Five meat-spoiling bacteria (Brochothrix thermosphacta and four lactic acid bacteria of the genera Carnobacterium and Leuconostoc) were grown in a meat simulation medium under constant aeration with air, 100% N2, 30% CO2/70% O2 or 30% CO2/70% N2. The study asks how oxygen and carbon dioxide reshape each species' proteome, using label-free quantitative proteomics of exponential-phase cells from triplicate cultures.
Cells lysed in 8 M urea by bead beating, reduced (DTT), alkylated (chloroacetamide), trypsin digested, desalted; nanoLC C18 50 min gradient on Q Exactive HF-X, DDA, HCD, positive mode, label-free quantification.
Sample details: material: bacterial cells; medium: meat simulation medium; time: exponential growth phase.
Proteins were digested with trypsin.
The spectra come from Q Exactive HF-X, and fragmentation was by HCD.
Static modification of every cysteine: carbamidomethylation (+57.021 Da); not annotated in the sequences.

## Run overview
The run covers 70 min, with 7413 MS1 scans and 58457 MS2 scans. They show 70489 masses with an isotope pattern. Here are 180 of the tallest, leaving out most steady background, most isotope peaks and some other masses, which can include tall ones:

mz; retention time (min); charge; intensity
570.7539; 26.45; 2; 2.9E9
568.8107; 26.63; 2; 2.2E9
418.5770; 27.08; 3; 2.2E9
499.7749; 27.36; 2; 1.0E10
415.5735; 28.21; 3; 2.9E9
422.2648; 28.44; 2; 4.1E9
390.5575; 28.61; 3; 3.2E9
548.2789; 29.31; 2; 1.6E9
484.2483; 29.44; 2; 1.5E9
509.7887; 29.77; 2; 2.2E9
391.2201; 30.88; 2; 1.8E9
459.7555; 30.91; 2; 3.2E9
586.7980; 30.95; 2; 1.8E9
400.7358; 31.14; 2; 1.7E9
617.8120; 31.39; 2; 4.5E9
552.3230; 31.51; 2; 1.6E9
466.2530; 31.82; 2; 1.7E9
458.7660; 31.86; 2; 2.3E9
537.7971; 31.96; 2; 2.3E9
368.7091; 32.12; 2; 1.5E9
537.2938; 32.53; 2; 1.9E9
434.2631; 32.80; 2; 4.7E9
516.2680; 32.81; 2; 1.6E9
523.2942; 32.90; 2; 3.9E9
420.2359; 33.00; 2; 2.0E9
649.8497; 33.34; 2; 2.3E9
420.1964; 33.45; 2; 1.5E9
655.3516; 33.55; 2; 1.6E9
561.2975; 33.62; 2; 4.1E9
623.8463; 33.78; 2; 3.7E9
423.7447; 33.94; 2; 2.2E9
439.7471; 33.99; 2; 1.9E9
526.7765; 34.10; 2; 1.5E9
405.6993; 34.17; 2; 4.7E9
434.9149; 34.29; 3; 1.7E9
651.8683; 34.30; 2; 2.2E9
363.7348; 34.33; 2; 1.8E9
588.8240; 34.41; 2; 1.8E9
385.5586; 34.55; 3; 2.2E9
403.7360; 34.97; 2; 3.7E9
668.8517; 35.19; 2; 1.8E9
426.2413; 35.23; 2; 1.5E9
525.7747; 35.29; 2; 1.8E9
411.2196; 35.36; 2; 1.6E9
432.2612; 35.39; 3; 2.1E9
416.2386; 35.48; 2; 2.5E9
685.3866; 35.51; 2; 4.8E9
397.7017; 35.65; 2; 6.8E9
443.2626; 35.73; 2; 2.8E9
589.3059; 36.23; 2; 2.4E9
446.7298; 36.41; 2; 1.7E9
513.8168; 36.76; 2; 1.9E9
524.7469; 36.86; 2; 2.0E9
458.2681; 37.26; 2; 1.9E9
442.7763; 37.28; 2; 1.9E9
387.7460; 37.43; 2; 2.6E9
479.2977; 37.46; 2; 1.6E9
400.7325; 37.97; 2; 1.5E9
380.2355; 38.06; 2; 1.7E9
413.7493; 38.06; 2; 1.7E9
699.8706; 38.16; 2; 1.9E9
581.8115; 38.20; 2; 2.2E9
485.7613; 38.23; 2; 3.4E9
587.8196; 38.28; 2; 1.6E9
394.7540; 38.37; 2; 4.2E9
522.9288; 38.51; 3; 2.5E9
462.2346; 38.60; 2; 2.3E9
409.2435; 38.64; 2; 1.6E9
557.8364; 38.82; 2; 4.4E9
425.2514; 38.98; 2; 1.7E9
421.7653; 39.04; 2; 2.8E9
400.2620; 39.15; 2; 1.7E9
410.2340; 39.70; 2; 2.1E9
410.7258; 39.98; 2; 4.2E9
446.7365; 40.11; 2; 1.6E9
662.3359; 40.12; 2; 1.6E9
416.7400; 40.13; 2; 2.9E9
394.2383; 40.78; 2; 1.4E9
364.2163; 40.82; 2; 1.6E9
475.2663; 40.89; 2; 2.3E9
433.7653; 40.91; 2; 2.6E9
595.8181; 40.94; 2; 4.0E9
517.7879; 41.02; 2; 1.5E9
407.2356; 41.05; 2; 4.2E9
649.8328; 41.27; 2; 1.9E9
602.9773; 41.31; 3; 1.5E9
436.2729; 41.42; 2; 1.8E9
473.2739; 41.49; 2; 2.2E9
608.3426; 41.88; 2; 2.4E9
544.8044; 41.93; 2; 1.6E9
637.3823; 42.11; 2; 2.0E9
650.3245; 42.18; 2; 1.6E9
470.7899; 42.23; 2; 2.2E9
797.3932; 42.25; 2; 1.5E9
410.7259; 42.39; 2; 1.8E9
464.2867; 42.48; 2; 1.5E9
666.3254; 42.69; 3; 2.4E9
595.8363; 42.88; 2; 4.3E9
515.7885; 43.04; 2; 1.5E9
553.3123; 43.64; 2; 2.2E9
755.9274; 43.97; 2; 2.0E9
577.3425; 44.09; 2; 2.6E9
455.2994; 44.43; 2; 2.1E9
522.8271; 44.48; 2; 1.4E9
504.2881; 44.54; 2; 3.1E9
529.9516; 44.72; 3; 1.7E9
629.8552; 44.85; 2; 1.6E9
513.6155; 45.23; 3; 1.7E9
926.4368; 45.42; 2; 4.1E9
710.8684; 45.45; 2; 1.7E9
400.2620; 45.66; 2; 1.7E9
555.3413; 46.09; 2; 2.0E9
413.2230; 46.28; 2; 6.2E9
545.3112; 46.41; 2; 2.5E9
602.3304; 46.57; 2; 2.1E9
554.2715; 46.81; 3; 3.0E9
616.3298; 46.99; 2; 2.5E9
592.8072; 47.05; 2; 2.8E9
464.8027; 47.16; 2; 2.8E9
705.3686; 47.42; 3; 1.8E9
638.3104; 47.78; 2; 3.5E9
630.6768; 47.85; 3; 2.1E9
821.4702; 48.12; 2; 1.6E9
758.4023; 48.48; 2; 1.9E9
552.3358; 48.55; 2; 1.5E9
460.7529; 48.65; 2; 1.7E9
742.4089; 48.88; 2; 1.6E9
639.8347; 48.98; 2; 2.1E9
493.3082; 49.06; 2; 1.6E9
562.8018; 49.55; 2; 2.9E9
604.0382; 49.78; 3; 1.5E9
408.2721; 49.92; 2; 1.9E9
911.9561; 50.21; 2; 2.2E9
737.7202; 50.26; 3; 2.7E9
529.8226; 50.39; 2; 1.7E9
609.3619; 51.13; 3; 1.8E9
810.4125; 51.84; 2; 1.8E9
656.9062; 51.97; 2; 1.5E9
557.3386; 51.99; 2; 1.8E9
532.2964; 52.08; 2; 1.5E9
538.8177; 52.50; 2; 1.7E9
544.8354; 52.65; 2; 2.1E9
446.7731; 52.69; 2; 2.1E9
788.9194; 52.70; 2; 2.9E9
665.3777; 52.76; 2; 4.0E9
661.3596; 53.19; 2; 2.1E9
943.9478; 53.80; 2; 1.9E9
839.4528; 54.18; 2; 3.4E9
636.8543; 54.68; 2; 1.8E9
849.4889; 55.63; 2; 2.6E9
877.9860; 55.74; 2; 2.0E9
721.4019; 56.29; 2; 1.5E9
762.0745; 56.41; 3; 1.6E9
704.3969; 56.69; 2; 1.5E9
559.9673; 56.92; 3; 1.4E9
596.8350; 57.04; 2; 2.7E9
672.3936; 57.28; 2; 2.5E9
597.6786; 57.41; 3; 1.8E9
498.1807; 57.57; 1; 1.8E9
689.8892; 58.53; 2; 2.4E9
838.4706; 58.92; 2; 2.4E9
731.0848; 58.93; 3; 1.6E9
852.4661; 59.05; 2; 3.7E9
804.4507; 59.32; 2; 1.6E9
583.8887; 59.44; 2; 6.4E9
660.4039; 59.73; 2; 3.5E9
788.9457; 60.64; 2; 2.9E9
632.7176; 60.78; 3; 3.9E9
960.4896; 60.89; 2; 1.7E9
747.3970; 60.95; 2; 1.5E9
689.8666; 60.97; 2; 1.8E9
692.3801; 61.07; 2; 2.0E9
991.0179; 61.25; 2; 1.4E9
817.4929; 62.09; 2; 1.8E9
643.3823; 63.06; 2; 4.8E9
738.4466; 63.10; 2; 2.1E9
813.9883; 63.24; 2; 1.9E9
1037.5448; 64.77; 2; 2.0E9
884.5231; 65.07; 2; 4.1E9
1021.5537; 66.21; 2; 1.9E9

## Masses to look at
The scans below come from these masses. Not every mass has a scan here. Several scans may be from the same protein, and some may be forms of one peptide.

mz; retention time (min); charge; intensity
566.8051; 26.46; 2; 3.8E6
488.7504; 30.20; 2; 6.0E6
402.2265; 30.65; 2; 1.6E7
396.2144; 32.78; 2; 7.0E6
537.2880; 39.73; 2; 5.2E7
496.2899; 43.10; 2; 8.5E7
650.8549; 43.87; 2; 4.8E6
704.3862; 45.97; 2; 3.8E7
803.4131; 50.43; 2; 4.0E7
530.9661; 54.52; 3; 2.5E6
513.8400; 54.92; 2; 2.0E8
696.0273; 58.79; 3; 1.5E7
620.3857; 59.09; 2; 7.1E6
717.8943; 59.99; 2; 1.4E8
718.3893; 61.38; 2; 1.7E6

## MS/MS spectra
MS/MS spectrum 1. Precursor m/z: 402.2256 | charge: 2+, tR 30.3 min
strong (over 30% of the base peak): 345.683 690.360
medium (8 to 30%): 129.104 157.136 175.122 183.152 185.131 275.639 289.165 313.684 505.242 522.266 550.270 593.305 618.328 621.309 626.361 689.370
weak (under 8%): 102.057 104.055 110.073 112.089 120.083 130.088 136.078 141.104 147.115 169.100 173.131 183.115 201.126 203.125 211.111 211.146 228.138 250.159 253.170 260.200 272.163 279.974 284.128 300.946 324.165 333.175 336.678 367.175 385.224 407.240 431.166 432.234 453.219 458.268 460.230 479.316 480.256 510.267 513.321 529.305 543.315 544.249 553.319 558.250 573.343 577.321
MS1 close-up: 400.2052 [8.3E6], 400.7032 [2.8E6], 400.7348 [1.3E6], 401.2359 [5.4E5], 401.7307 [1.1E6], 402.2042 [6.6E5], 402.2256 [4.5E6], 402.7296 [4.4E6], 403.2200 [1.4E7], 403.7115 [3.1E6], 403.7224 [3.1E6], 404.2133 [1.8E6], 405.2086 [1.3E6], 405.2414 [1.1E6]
Rank 1: IPADM[Oxidation]LK (very high)
Assignments: y6++ = 345.683 | y6+ = 690.360 | y5+ = 593.305 | y6-CH4SO+ = 626.361 | y6-CH4SO++ = 313.684 | y1-H2O+ = 129.104 | a2+ = 183.152 | y4-NH3+ = 505.242 | y4+ = 522.266 | y5-CH4SO+ = 529.305 | y1+ = 147.115 | int PAD = 284.128 | int PA-CO = 141.104 | b2+ = 211.146 | b5+ = 544.249 | y1-NH3+ = 130.088 | int PA = 169.100 | int PADM[Oxidation] = 431.166 | imm(M) = 104.055 | y3+ = 407.240 | y6-H2O++ = 336.678 | y4-CH4SO+ = 458.268 | y2+ = 260.200 | b5-CH4SO+ = 480.256

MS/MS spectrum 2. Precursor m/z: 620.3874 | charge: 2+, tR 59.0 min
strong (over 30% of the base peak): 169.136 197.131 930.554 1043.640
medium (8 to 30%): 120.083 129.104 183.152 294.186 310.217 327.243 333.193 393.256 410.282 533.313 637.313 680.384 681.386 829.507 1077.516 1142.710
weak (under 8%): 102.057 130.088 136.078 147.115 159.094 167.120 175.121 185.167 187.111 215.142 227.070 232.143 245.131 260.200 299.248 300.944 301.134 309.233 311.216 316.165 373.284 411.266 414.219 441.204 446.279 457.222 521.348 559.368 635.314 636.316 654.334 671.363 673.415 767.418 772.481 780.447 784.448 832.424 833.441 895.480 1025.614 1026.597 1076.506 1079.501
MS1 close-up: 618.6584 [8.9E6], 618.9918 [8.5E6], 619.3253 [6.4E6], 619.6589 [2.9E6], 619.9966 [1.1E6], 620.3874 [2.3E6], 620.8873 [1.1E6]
Rank 1: PVLTGVNWILK (very high)
Assignments: a2+ = 169.136 | b2+ = 197.131 | y9+ = 1043.640 | y8+ = 930.554 | y7+ = 829.507 | b3+ = 310.217 | b4-H2O+ = 393.256 | y10+ = 1142.710 | y1-H2O+ = 129.104 | y1+ = 147.115 | y2+ = 260.200 | y5+ = 673.415 | imm(W) = 159.094 | y3+ = 373.284 | y1-NH3+ = 130.088 | b4+ = 411.266 | y4+ = 559.368 | int NW = 301.134 | int LT = 215.142 | y6+ = 772.481 | int NWI = 414.219

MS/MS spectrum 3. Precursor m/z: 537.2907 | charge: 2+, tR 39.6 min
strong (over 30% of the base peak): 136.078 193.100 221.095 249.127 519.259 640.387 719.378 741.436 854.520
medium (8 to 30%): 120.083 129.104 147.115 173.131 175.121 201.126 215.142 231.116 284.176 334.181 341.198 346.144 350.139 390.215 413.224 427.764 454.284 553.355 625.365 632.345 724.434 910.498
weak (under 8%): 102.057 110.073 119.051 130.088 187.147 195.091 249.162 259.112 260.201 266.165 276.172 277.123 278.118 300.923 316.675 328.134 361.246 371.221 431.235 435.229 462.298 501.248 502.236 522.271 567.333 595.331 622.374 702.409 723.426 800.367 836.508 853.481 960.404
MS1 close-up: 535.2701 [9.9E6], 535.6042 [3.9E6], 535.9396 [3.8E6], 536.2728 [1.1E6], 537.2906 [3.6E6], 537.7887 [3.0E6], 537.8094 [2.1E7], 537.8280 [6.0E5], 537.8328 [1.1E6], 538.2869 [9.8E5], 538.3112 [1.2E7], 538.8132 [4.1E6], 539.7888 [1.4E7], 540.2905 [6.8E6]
Rank 1: YGEVYTTLK (high)
Assignments: imm(Y) = 136.078 | a2+ = 193.100 | b2+ = 221.095 | y8+ = 910.498 | y5+ = 625.365 | y1-H2O+ = 129.104 | y6+ = 724.434 | y1+ = 147.115 | b3+ = 350.139 | y7+ = 853.481 | imm(E) = 102.057 | y4+ = 462.298 | y2+ = 260.201 | y1-NH3+ = 130.088 | y3+ = 361.246

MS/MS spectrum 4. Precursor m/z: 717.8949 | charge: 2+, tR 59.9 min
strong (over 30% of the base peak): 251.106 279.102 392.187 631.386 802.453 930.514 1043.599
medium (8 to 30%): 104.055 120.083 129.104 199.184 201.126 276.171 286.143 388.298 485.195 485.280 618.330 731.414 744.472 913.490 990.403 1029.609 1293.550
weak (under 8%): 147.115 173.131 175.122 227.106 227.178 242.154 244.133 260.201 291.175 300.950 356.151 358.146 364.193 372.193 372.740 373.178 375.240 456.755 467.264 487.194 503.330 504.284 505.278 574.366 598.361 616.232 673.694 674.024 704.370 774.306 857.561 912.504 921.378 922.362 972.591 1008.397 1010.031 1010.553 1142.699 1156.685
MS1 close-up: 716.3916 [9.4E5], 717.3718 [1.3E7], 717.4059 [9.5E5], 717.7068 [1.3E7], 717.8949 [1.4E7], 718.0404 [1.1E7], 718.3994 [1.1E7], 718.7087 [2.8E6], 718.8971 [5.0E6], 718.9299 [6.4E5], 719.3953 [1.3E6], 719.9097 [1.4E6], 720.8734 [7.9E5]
Rank 1: DYLIQALNEVTR (very high)
Assignments: b2+ = 279.102 | y8+ = 930.514 | b3+ = 392.187 | y7+ = 802.453 | a2+ = 251.106 | y9+ = 1043.599 | y6+ = 731.414 | y5+ = 618.330 | b8-H2O+ = 913.490 | int LI-CO = 199.184 | y2+ = 276.171 | int VT = 201.126 | int IQ = 242.154 | b4+ = 505.278 | y10+ = 1156.685 | y8-H2O++ = 456.755 | y1+ = 175.122 | y4+ = 504.284 | int LI = 227.178 | y3+ = 375.240 | y8-H2O+ = 912.504 | int VT-CO = 173.131 | b6+ = 704.370 | a3+ = 364.193

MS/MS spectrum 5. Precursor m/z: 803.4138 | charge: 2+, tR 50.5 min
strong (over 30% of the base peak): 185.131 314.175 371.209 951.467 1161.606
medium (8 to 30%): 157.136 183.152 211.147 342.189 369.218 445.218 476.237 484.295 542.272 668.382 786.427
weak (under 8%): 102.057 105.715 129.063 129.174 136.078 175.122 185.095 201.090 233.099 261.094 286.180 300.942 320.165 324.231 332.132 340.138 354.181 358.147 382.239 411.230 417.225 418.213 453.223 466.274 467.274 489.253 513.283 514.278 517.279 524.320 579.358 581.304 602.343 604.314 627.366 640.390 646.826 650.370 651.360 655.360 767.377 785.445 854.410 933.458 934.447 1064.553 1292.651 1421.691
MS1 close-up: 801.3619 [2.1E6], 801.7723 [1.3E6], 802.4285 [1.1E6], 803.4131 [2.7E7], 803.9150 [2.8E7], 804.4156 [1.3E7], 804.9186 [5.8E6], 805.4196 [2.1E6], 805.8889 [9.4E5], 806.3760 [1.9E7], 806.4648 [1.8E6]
Rank 1: LAEMPIPSYSVGGER (very high)
Assignments: y9+ = 951.467 | y11+ = 1161.606 | b3+ = 314.175 | b2+ = 185.131 | int PI-CO = 183.152 | y9++ = 476.237 | int PI = 211.147 | a2+ = 157.136 | b4+ = 445.218 | b5+ = 542.272 | int MPI = 342.189 | y10+ = 1064.553 | int AEM = 332.132 | y12+ = 1292.651 | int EM = 261.094 | int AE = 201.090 | a3+ = 286.180 | b6+ = 655.360 | y12++ = 646.826 | y6+ = 604.314 | y4+ = 418.213 | y8+ = 854.410 | y1+ = 175.122 | y7+ = 767.377 | a4+ = 417.225 | int EM-CO = 233.099 | int PS = 185.095 | imm(E) = 102.057 | a5+ = 514.278 | y11++ = 581.304 | int EMP = 358.147 | y13+ = 1421.691 | y9-NH3+ = 934.447 | y9-H2O+ = 933.458 | a6+ = 627.366 | int EMP-H2O = 340.138 | y5+ = 517.279 | imm(Y) = 136.078

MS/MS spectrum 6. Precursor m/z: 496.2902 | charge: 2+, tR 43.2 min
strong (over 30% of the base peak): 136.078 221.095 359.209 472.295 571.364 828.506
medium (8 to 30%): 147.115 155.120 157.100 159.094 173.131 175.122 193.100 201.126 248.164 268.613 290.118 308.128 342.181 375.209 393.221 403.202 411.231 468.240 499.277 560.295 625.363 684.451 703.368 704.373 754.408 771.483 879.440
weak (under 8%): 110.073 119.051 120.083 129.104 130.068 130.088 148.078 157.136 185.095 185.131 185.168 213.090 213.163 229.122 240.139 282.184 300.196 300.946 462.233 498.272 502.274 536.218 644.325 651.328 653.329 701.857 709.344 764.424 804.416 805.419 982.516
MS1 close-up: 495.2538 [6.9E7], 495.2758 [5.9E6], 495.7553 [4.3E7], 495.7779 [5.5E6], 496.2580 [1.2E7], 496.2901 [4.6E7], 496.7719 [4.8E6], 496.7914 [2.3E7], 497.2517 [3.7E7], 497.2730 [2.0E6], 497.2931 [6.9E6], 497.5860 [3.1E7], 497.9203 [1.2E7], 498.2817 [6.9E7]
Rank 1: YGSIVLPSR (very high)
Assignments: y5+ = 571.364 | imm(Y) = 136.078 | y4+ = 472.295 | y3+ = 359.209 | b2+ = 221.095 | y8+ = 828.506 | b3+ = 308.128 | int SI-CO = 173.131 | b3-H2O+ = 290.118 | y7+ = 771.483 | y6+ = 684.451 | int SI = 201.126 | y3-NH3+ = 342.181 | a2+ = 193.100 | int PS-CO = 157.100 | y1+ = 175.122 | b4-H2O+ = 403.202 | int IV-CO = 185.168 | int IV = 213.163 | int PS = 185.095 | int SIV-H2O = 282.184 | b5-H2O+ = 502.274 | int SIV = 300.196

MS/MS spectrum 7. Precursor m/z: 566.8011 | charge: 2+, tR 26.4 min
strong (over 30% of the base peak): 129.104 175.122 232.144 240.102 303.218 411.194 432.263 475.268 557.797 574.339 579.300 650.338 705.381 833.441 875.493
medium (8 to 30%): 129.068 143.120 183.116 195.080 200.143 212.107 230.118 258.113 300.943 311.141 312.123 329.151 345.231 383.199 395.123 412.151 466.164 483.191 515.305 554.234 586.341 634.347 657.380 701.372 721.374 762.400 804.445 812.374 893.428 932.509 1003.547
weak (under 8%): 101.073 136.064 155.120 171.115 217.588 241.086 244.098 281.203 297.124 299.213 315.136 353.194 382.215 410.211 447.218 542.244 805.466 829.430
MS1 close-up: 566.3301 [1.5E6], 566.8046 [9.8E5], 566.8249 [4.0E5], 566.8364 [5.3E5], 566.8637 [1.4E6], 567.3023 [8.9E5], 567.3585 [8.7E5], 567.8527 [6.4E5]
Rank 1: QEAVMVGDKR (very high)
Assignments: y2+ = 303.218 | parent-H2O++ = 557.797 | y6+ = 705.381 | y8+ = 875.493 | b2-H2O+ = 240.102 | y5+ = 574.339 | y4+ = 475.268 | b4-NH3+ = 411.194 | y1+ = 175.122 | b2+ = 258.113 | b8-H2O+ = 812.374 | y7+ = 804.445 | b3+ = 329.151 | b3-NH3+ = 312.123 | a2+ = 230.118 | b3-H2O+ = 311.141 | int AV-CO = 143.120 | b2-NH3+ = 241.086 | y6++ = 353.194 | b4-H2O+ = 410.211 | int AV = 171.115 | a1+ = 101.073

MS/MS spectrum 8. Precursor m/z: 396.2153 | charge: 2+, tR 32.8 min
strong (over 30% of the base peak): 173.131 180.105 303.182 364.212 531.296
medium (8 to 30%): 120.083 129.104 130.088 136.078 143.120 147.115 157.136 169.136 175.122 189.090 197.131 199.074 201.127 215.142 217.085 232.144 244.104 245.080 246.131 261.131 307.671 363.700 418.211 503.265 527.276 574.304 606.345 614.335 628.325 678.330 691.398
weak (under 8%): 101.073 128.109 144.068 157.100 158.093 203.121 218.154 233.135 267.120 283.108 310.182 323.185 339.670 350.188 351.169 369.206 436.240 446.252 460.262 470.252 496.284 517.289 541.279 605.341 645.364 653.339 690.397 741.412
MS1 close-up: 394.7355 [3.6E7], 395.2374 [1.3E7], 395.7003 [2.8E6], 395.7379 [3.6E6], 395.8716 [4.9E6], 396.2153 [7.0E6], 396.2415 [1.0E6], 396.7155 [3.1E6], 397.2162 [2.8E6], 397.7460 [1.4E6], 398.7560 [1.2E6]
Rank 1: LM[Oxidation]LDGAR (very high)
Assignments: y5+ = 531.296 | y3+ = 303.182 | parent-CH4SO++ = 364.212 | y4+ = 418.211 | y6-CH4SO+ = 614.335 | y1+ = 175.122 | y6+ = 678.330 | b2+ = 261.131 | b2-CH4SO+ = 197.131 | y6-CH4SO++ = 307.671 | y6++ = 339.670 | y1-NH3+ = 158.093 | a2+ = 233.135
Likely also present: SLDEITGTGHR, charge 3, m/z 395.87; its peaks: b2+ = 201.127 | y3+ = 369.206 | y4+ = 470.252 | y5+ = 527.276 | y6+ = 628.325 | y7+ = 741.412

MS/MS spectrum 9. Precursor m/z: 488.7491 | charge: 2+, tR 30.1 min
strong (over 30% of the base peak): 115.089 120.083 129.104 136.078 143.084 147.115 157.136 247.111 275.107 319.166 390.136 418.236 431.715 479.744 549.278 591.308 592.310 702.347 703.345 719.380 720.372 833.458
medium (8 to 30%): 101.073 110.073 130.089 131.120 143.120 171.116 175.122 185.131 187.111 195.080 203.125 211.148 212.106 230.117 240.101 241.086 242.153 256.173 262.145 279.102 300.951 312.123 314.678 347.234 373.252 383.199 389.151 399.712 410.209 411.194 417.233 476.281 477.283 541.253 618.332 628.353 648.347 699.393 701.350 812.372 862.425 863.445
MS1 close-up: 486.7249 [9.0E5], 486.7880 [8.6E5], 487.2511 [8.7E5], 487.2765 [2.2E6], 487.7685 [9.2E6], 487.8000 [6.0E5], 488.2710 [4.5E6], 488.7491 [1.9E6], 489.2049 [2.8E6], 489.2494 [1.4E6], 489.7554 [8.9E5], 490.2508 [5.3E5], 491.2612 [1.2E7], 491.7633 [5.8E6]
Against scan 7, the neutral mass is about 156.10 Da lighter. Shifted by that mass: that scan's y2+ to 147.115 (y1+ here), y4+ to 319.166 (y3+ here), y5+ to 418.236 (y4+ here), y6+ to 549.278 (y5+ here), y7+ to 648.347 (y6+ here).
Rank 1: QEAVMVGDK (very high)
Assignments: parent-H2O++ = 479.744 | y5+ = 549.278 | y7+ = 719.380 | y1+ = 147.115 | y1-H2O+ = 129.104 | y3+ = 319.166 | y4+ = 418.236 | y1-NH3+ = 130.089 | a1+ = 101.073 | b4-NH3+ = 411.194 | y6+ = 648.347 | b3-NH3+ = 312.123 | b2-NH3+ = 241.086 | b5-H2O+ = 541.253 | b2-H2O+ = 240.101 | y2+ = 262.145 | b8-H2O+ = 812.372 | a2+ = 230.117 | b4-H2O+ = 410.209

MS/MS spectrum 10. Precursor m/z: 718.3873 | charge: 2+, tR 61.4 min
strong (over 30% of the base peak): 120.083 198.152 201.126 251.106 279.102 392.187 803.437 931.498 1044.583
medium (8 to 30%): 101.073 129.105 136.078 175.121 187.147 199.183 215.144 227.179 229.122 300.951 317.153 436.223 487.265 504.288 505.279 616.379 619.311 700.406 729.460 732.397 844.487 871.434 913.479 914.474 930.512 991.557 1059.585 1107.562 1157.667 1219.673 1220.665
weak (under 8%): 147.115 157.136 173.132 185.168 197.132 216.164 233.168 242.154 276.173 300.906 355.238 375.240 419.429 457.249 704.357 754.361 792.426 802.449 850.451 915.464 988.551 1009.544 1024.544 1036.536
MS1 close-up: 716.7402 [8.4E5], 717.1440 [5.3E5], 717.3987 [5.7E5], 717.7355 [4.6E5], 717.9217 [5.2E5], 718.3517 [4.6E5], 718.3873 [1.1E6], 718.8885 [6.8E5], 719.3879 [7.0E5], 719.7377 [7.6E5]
Against scan 4, the neutral mass is about 0.98 Da heavier. The peaks in common include that scan's b2+, b3+, y1+, y2+, y3+ and y4+. Moved by the same mass: that scan's y5+ to 619.311, y6+ to 732.397, y7+ to 803.437, y8+ to 931.498, y9+ to 1044.583.
Rank 1: DYLIQALN[Deamidated]EVTR (very high)
Assignments: b2+ = 279.102 | b3+ = 392.187 | y8+ = 931.498 | a2+ = 251.106 | y7+ = 803.437 | y9+ = 1044.583 | int VT = 201.126 | y6+ = 732.397 | imm(Y) = 136.078 | b8-H2O+ = 914.474 | b4-H2O+ = 487.265 | y5+ = 619.311 | int LN[Deamidated] = 229.122 | y4+ = 504.288 | y1+ = 175.121 | int LI-CO = 199.183 | y8-H2O+ = 913.479 | y10+ = 1157.667 | int LI = 227.179 | imm(Q) = 101.073 | int IQ = 242.154 | y2+ = 276.173 | int VT-CO = 173.132 | y8-H2O++ = 457.249 | y3+ = 375.240 | int LIQ = 355.238 | b8-NH3+ = 915.464

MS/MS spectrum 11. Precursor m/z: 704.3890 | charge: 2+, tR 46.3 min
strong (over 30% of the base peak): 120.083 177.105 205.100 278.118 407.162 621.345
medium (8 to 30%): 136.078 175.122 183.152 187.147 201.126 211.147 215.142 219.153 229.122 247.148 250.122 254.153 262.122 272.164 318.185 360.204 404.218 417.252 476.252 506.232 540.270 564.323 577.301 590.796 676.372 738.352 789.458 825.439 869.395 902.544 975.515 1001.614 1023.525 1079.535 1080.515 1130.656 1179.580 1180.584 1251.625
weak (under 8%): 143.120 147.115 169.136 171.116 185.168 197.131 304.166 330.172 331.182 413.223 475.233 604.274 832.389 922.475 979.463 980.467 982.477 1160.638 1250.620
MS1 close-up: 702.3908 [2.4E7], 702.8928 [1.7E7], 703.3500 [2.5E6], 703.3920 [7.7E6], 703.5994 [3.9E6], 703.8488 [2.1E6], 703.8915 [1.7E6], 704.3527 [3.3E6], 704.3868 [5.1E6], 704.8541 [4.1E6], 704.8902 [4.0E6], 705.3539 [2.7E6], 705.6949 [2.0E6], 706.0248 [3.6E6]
Rank 1: NYEVIIVTGTNGK (very high)
Assignments: b2+ = 278.118 | b3+ = 407.162 | a2+ = 250.122 | y9+ = 902.544 | y8+ = 789.458 | y7+ = 676.372 | y3+ = 318.185 | y6+ = 577.301 | b4+ = 506.232 | y5+ = 476.252 | y10+ = 1001.614 | y11+ = 1130.656 | imm(Y) = 136.078 | y1+ = 147.115

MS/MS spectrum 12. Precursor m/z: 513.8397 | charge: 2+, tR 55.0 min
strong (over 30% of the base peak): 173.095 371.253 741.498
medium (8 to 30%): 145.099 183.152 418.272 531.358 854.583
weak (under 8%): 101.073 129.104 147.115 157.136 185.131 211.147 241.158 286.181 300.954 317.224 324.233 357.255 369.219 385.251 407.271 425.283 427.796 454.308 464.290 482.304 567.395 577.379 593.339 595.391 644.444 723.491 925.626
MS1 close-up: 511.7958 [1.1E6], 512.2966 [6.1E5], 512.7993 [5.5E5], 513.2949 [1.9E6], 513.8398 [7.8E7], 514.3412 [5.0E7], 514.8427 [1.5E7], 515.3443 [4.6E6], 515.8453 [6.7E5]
Rank 1: TAIPILTGIK (very high)
Assignments: y7+ = 741.498 | b2+ = 173.095 | y7++ = 371.253 | a2+ = 145.099 | y5+ = 531.358 | y4+ = 418.272 | int IP-CO = 183.152 | y8+ = 854.583 | int PILTG = 482.304 | b3+ = 286.181 | int IP = 211.147 | int PILTGI = 595.391 | y6+ = 644.444 | int IPI = 324.233 | y3+ = 317.224 | y8++ = 427.796 | y1+ = 147.115 | y7-H2O+ = 723.491 | int PILT = 425.283 | int ILTG = 385.251 | y1-H2O+ = 129.104 | y9-H2O++ = 454.308 | int AI-CO = 157.136 | int AI = 185.131 | y9+ = 925.626

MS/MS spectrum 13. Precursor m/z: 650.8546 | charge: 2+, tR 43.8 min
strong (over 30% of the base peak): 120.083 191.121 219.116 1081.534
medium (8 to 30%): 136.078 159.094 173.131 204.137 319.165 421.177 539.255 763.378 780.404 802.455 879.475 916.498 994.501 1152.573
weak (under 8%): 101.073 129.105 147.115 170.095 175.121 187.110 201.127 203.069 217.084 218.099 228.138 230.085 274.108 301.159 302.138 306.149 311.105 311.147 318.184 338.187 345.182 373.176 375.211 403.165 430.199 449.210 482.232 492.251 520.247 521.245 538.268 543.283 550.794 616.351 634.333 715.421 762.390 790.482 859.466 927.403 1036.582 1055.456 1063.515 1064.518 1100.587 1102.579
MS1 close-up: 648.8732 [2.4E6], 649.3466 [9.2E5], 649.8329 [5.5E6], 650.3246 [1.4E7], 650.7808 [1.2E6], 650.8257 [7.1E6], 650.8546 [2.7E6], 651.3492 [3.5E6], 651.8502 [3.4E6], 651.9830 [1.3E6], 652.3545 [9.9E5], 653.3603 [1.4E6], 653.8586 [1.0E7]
Rank 1: TVYM[Oxidation]TVQTLTK (high)
Assignments: a2+ = 173.131 | imm(Y) = 136.078 | y7+ = 790.482 | b2+ = 201.127 | y1-H2O+ = 129.105 | y1+ = 147.115 | y9+ = 1100.587 | imm(Q) = 101.073 | y9++ = 550.794 | y9-CH4SO+ = 1036.582
Likely also present: FASDVQLGYNGK, charge 2, m/z 649.83; its peaks: y2+ = 204.137 | b2+ = 219.116 | b3+ = 306.149 | y3+ = 318.184 | b4+ = 421.177 | b5+ = 520.247 | y5+ = 538.268

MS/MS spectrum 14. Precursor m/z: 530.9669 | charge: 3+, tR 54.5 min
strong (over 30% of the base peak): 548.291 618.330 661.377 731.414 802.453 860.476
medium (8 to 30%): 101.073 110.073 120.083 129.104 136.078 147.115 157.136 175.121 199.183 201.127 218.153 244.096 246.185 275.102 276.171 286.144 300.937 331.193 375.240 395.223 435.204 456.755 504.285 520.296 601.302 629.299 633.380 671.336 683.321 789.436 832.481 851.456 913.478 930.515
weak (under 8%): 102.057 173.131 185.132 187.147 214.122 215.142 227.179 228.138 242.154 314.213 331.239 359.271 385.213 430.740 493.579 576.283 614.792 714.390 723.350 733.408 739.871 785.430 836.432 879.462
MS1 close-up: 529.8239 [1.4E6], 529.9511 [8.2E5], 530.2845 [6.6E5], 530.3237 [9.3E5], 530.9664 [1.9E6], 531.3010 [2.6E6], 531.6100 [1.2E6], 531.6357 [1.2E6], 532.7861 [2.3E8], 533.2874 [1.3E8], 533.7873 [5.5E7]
Against scan 4, this peptide measures about 156.10 Da heavier. Shared peaks include that scan's y1+, y2+, y3+, y4+, y5+, y6+, y7+ and y8+. Moved by the same mass: scan 4's b2+ to 435.204 (b3+ here), b3+ to 548.291 (b4+ here), b4+ to 661.377 (b5+ here), b6+ to 860.476 (b7+ here).
Rank 1: RDYLIQALNEVTR (very high)
Assignments: b4+ = 548.291 | y5+ = 618.330 | b5+ = 661.377 | y7+ = 802.453 | b7+ = 860.476 | y6+ = 731.414 | imm(Q) = 101.073 | b6+ = 789.436 | y4+ = 504.285 | y3+ = 375.240 | a5+ = 633.380 | b3+ = 435.204 | y8+ = 930.515 | y1+ = 175.121 | a4+ = 520.296 | b5++ = 331.193 | int AL-CO = 157.136 | y2+ = 276.171 | y8-NH3+ = 913.478 | y8-H2O++ = 456.755 | a7+ = 832.481 | imm(Y) = 136.078 | int VT = 201.127 | b6++ = 395.223 | y5-NH3+ = 601.302 | int LI-CO = 199.183 | int NE = 244.096 | int VT-CO = 173.131 | int IQ = 242.154 | y6-NH3+ = 714.390 | int LI = 227.179 | b7++ = 430.740 | imm(E) = 102.057 | y7-NH3+ = 785.430 | int LN = 228.138 | int AL = 185.132

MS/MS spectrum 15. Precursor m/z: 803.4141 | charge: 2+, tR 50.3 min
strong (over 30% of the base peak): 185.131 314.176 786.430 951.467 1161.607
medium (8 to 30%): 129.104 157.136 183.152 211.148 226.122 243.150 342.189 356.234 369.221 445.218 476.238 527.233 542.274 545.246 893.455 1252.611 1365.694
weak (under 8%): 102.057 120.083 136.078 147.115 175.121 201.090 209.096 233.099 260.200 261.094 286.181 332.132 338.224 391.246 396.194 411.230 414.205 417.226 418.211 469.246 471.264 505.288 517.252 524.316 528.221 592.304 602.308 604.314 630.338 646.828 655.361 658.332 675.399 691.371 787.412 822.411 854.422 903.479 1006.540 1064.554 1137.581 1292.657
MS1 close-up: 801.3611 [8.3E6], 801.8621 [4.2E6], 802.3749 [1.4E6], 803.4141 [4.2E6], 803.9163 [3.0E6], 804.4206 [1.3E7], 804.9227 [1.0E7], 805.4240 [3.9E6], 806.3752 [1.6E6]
The same precursor as scan 5 and at about the same time. Shared peaks include scan 5's y6+, y8+, y9+, y9++, y10+, y11+, y12+ and y12++.
Rank 1: LAEMPIPSYSVGGER (very high)
Assignments: y9+ = 951.467 | y11+ = 1161.607 | b3+ = 314.176 | b2+ = 185.131 | int PI-CO = 183.152 | y9++ = 476.238 | a2+ = 157.136 | int PI = 211.148 | b4+ = 445.218 | b5+ = 542.274 | int MPI = 342.189 | y10+ = 1064.554 | int AE = 201.090 | int EM = 261.094 | y12+ = 1292.657 | y12++ = 646.828 | int AEM = 332.132 | a3+ = 286.181 | y6+ = 604.314 | imm(E) = 102.057 | y1+ = 175.121 | b6+ = 655.361 | imm(Y) = 136.078 | a4+ = 417.226 | int EM-CO = 233.099 | y4+ = 418.211 | y8+ = 854.422

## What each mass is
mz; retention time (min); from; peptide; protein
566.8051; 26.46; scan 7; QEAVMVGDKR; murT
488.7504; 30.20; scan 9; QEAVMVGDK; murT
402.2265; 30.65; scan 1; IPADM[Oxidation]LK; dnaN
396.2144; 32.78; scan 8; LM[Oxidation]LDGAR; murT
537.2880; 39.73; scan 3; YGEVYTTLK; murT
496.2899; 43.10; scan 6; YGSIVLPSR; dnaN
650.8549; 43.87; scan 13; TVYM[Oxidation]TVQTLTK; murT
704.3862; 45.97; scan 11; NYEVIIVTGTNGK; murT
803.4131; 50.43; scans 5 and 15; LAEMPIPSYSVGGER; murT
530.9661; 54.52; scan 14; RDYLIQALNEVTR; dnaN
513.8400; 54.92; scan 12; TAIPILTGIK; dnaN
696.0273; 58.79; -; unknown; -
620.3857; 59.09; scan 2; PVLTGVNWILK; dnaN
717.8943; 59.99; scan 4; DYLIQALNEVTR; dnaN
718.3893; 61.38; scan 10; DYLIQALN[Deamidated]EVTR; dnaN

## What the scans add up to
- Scans 1, 2, 4, 6, 10, 12 and 14: 6 peptides of Beta sliding clamp (dnaN, A0A2X0S664). These scans cover residues 7-19, 25-34, 72-80, 137-143 and 160-170 of its 381 residues.
- Scans 3, 5, 7, 8, 9, 11, 13 and 15: 7 peptides of Lipid II isoglutaminyl synthase (glutamine-hydrolyzing) subunit MurT (murT, A0A1D2LSK5). These scans cover residues 14-24, 48-60, 143-158, 307-316 and 369-383 of its 448 residues.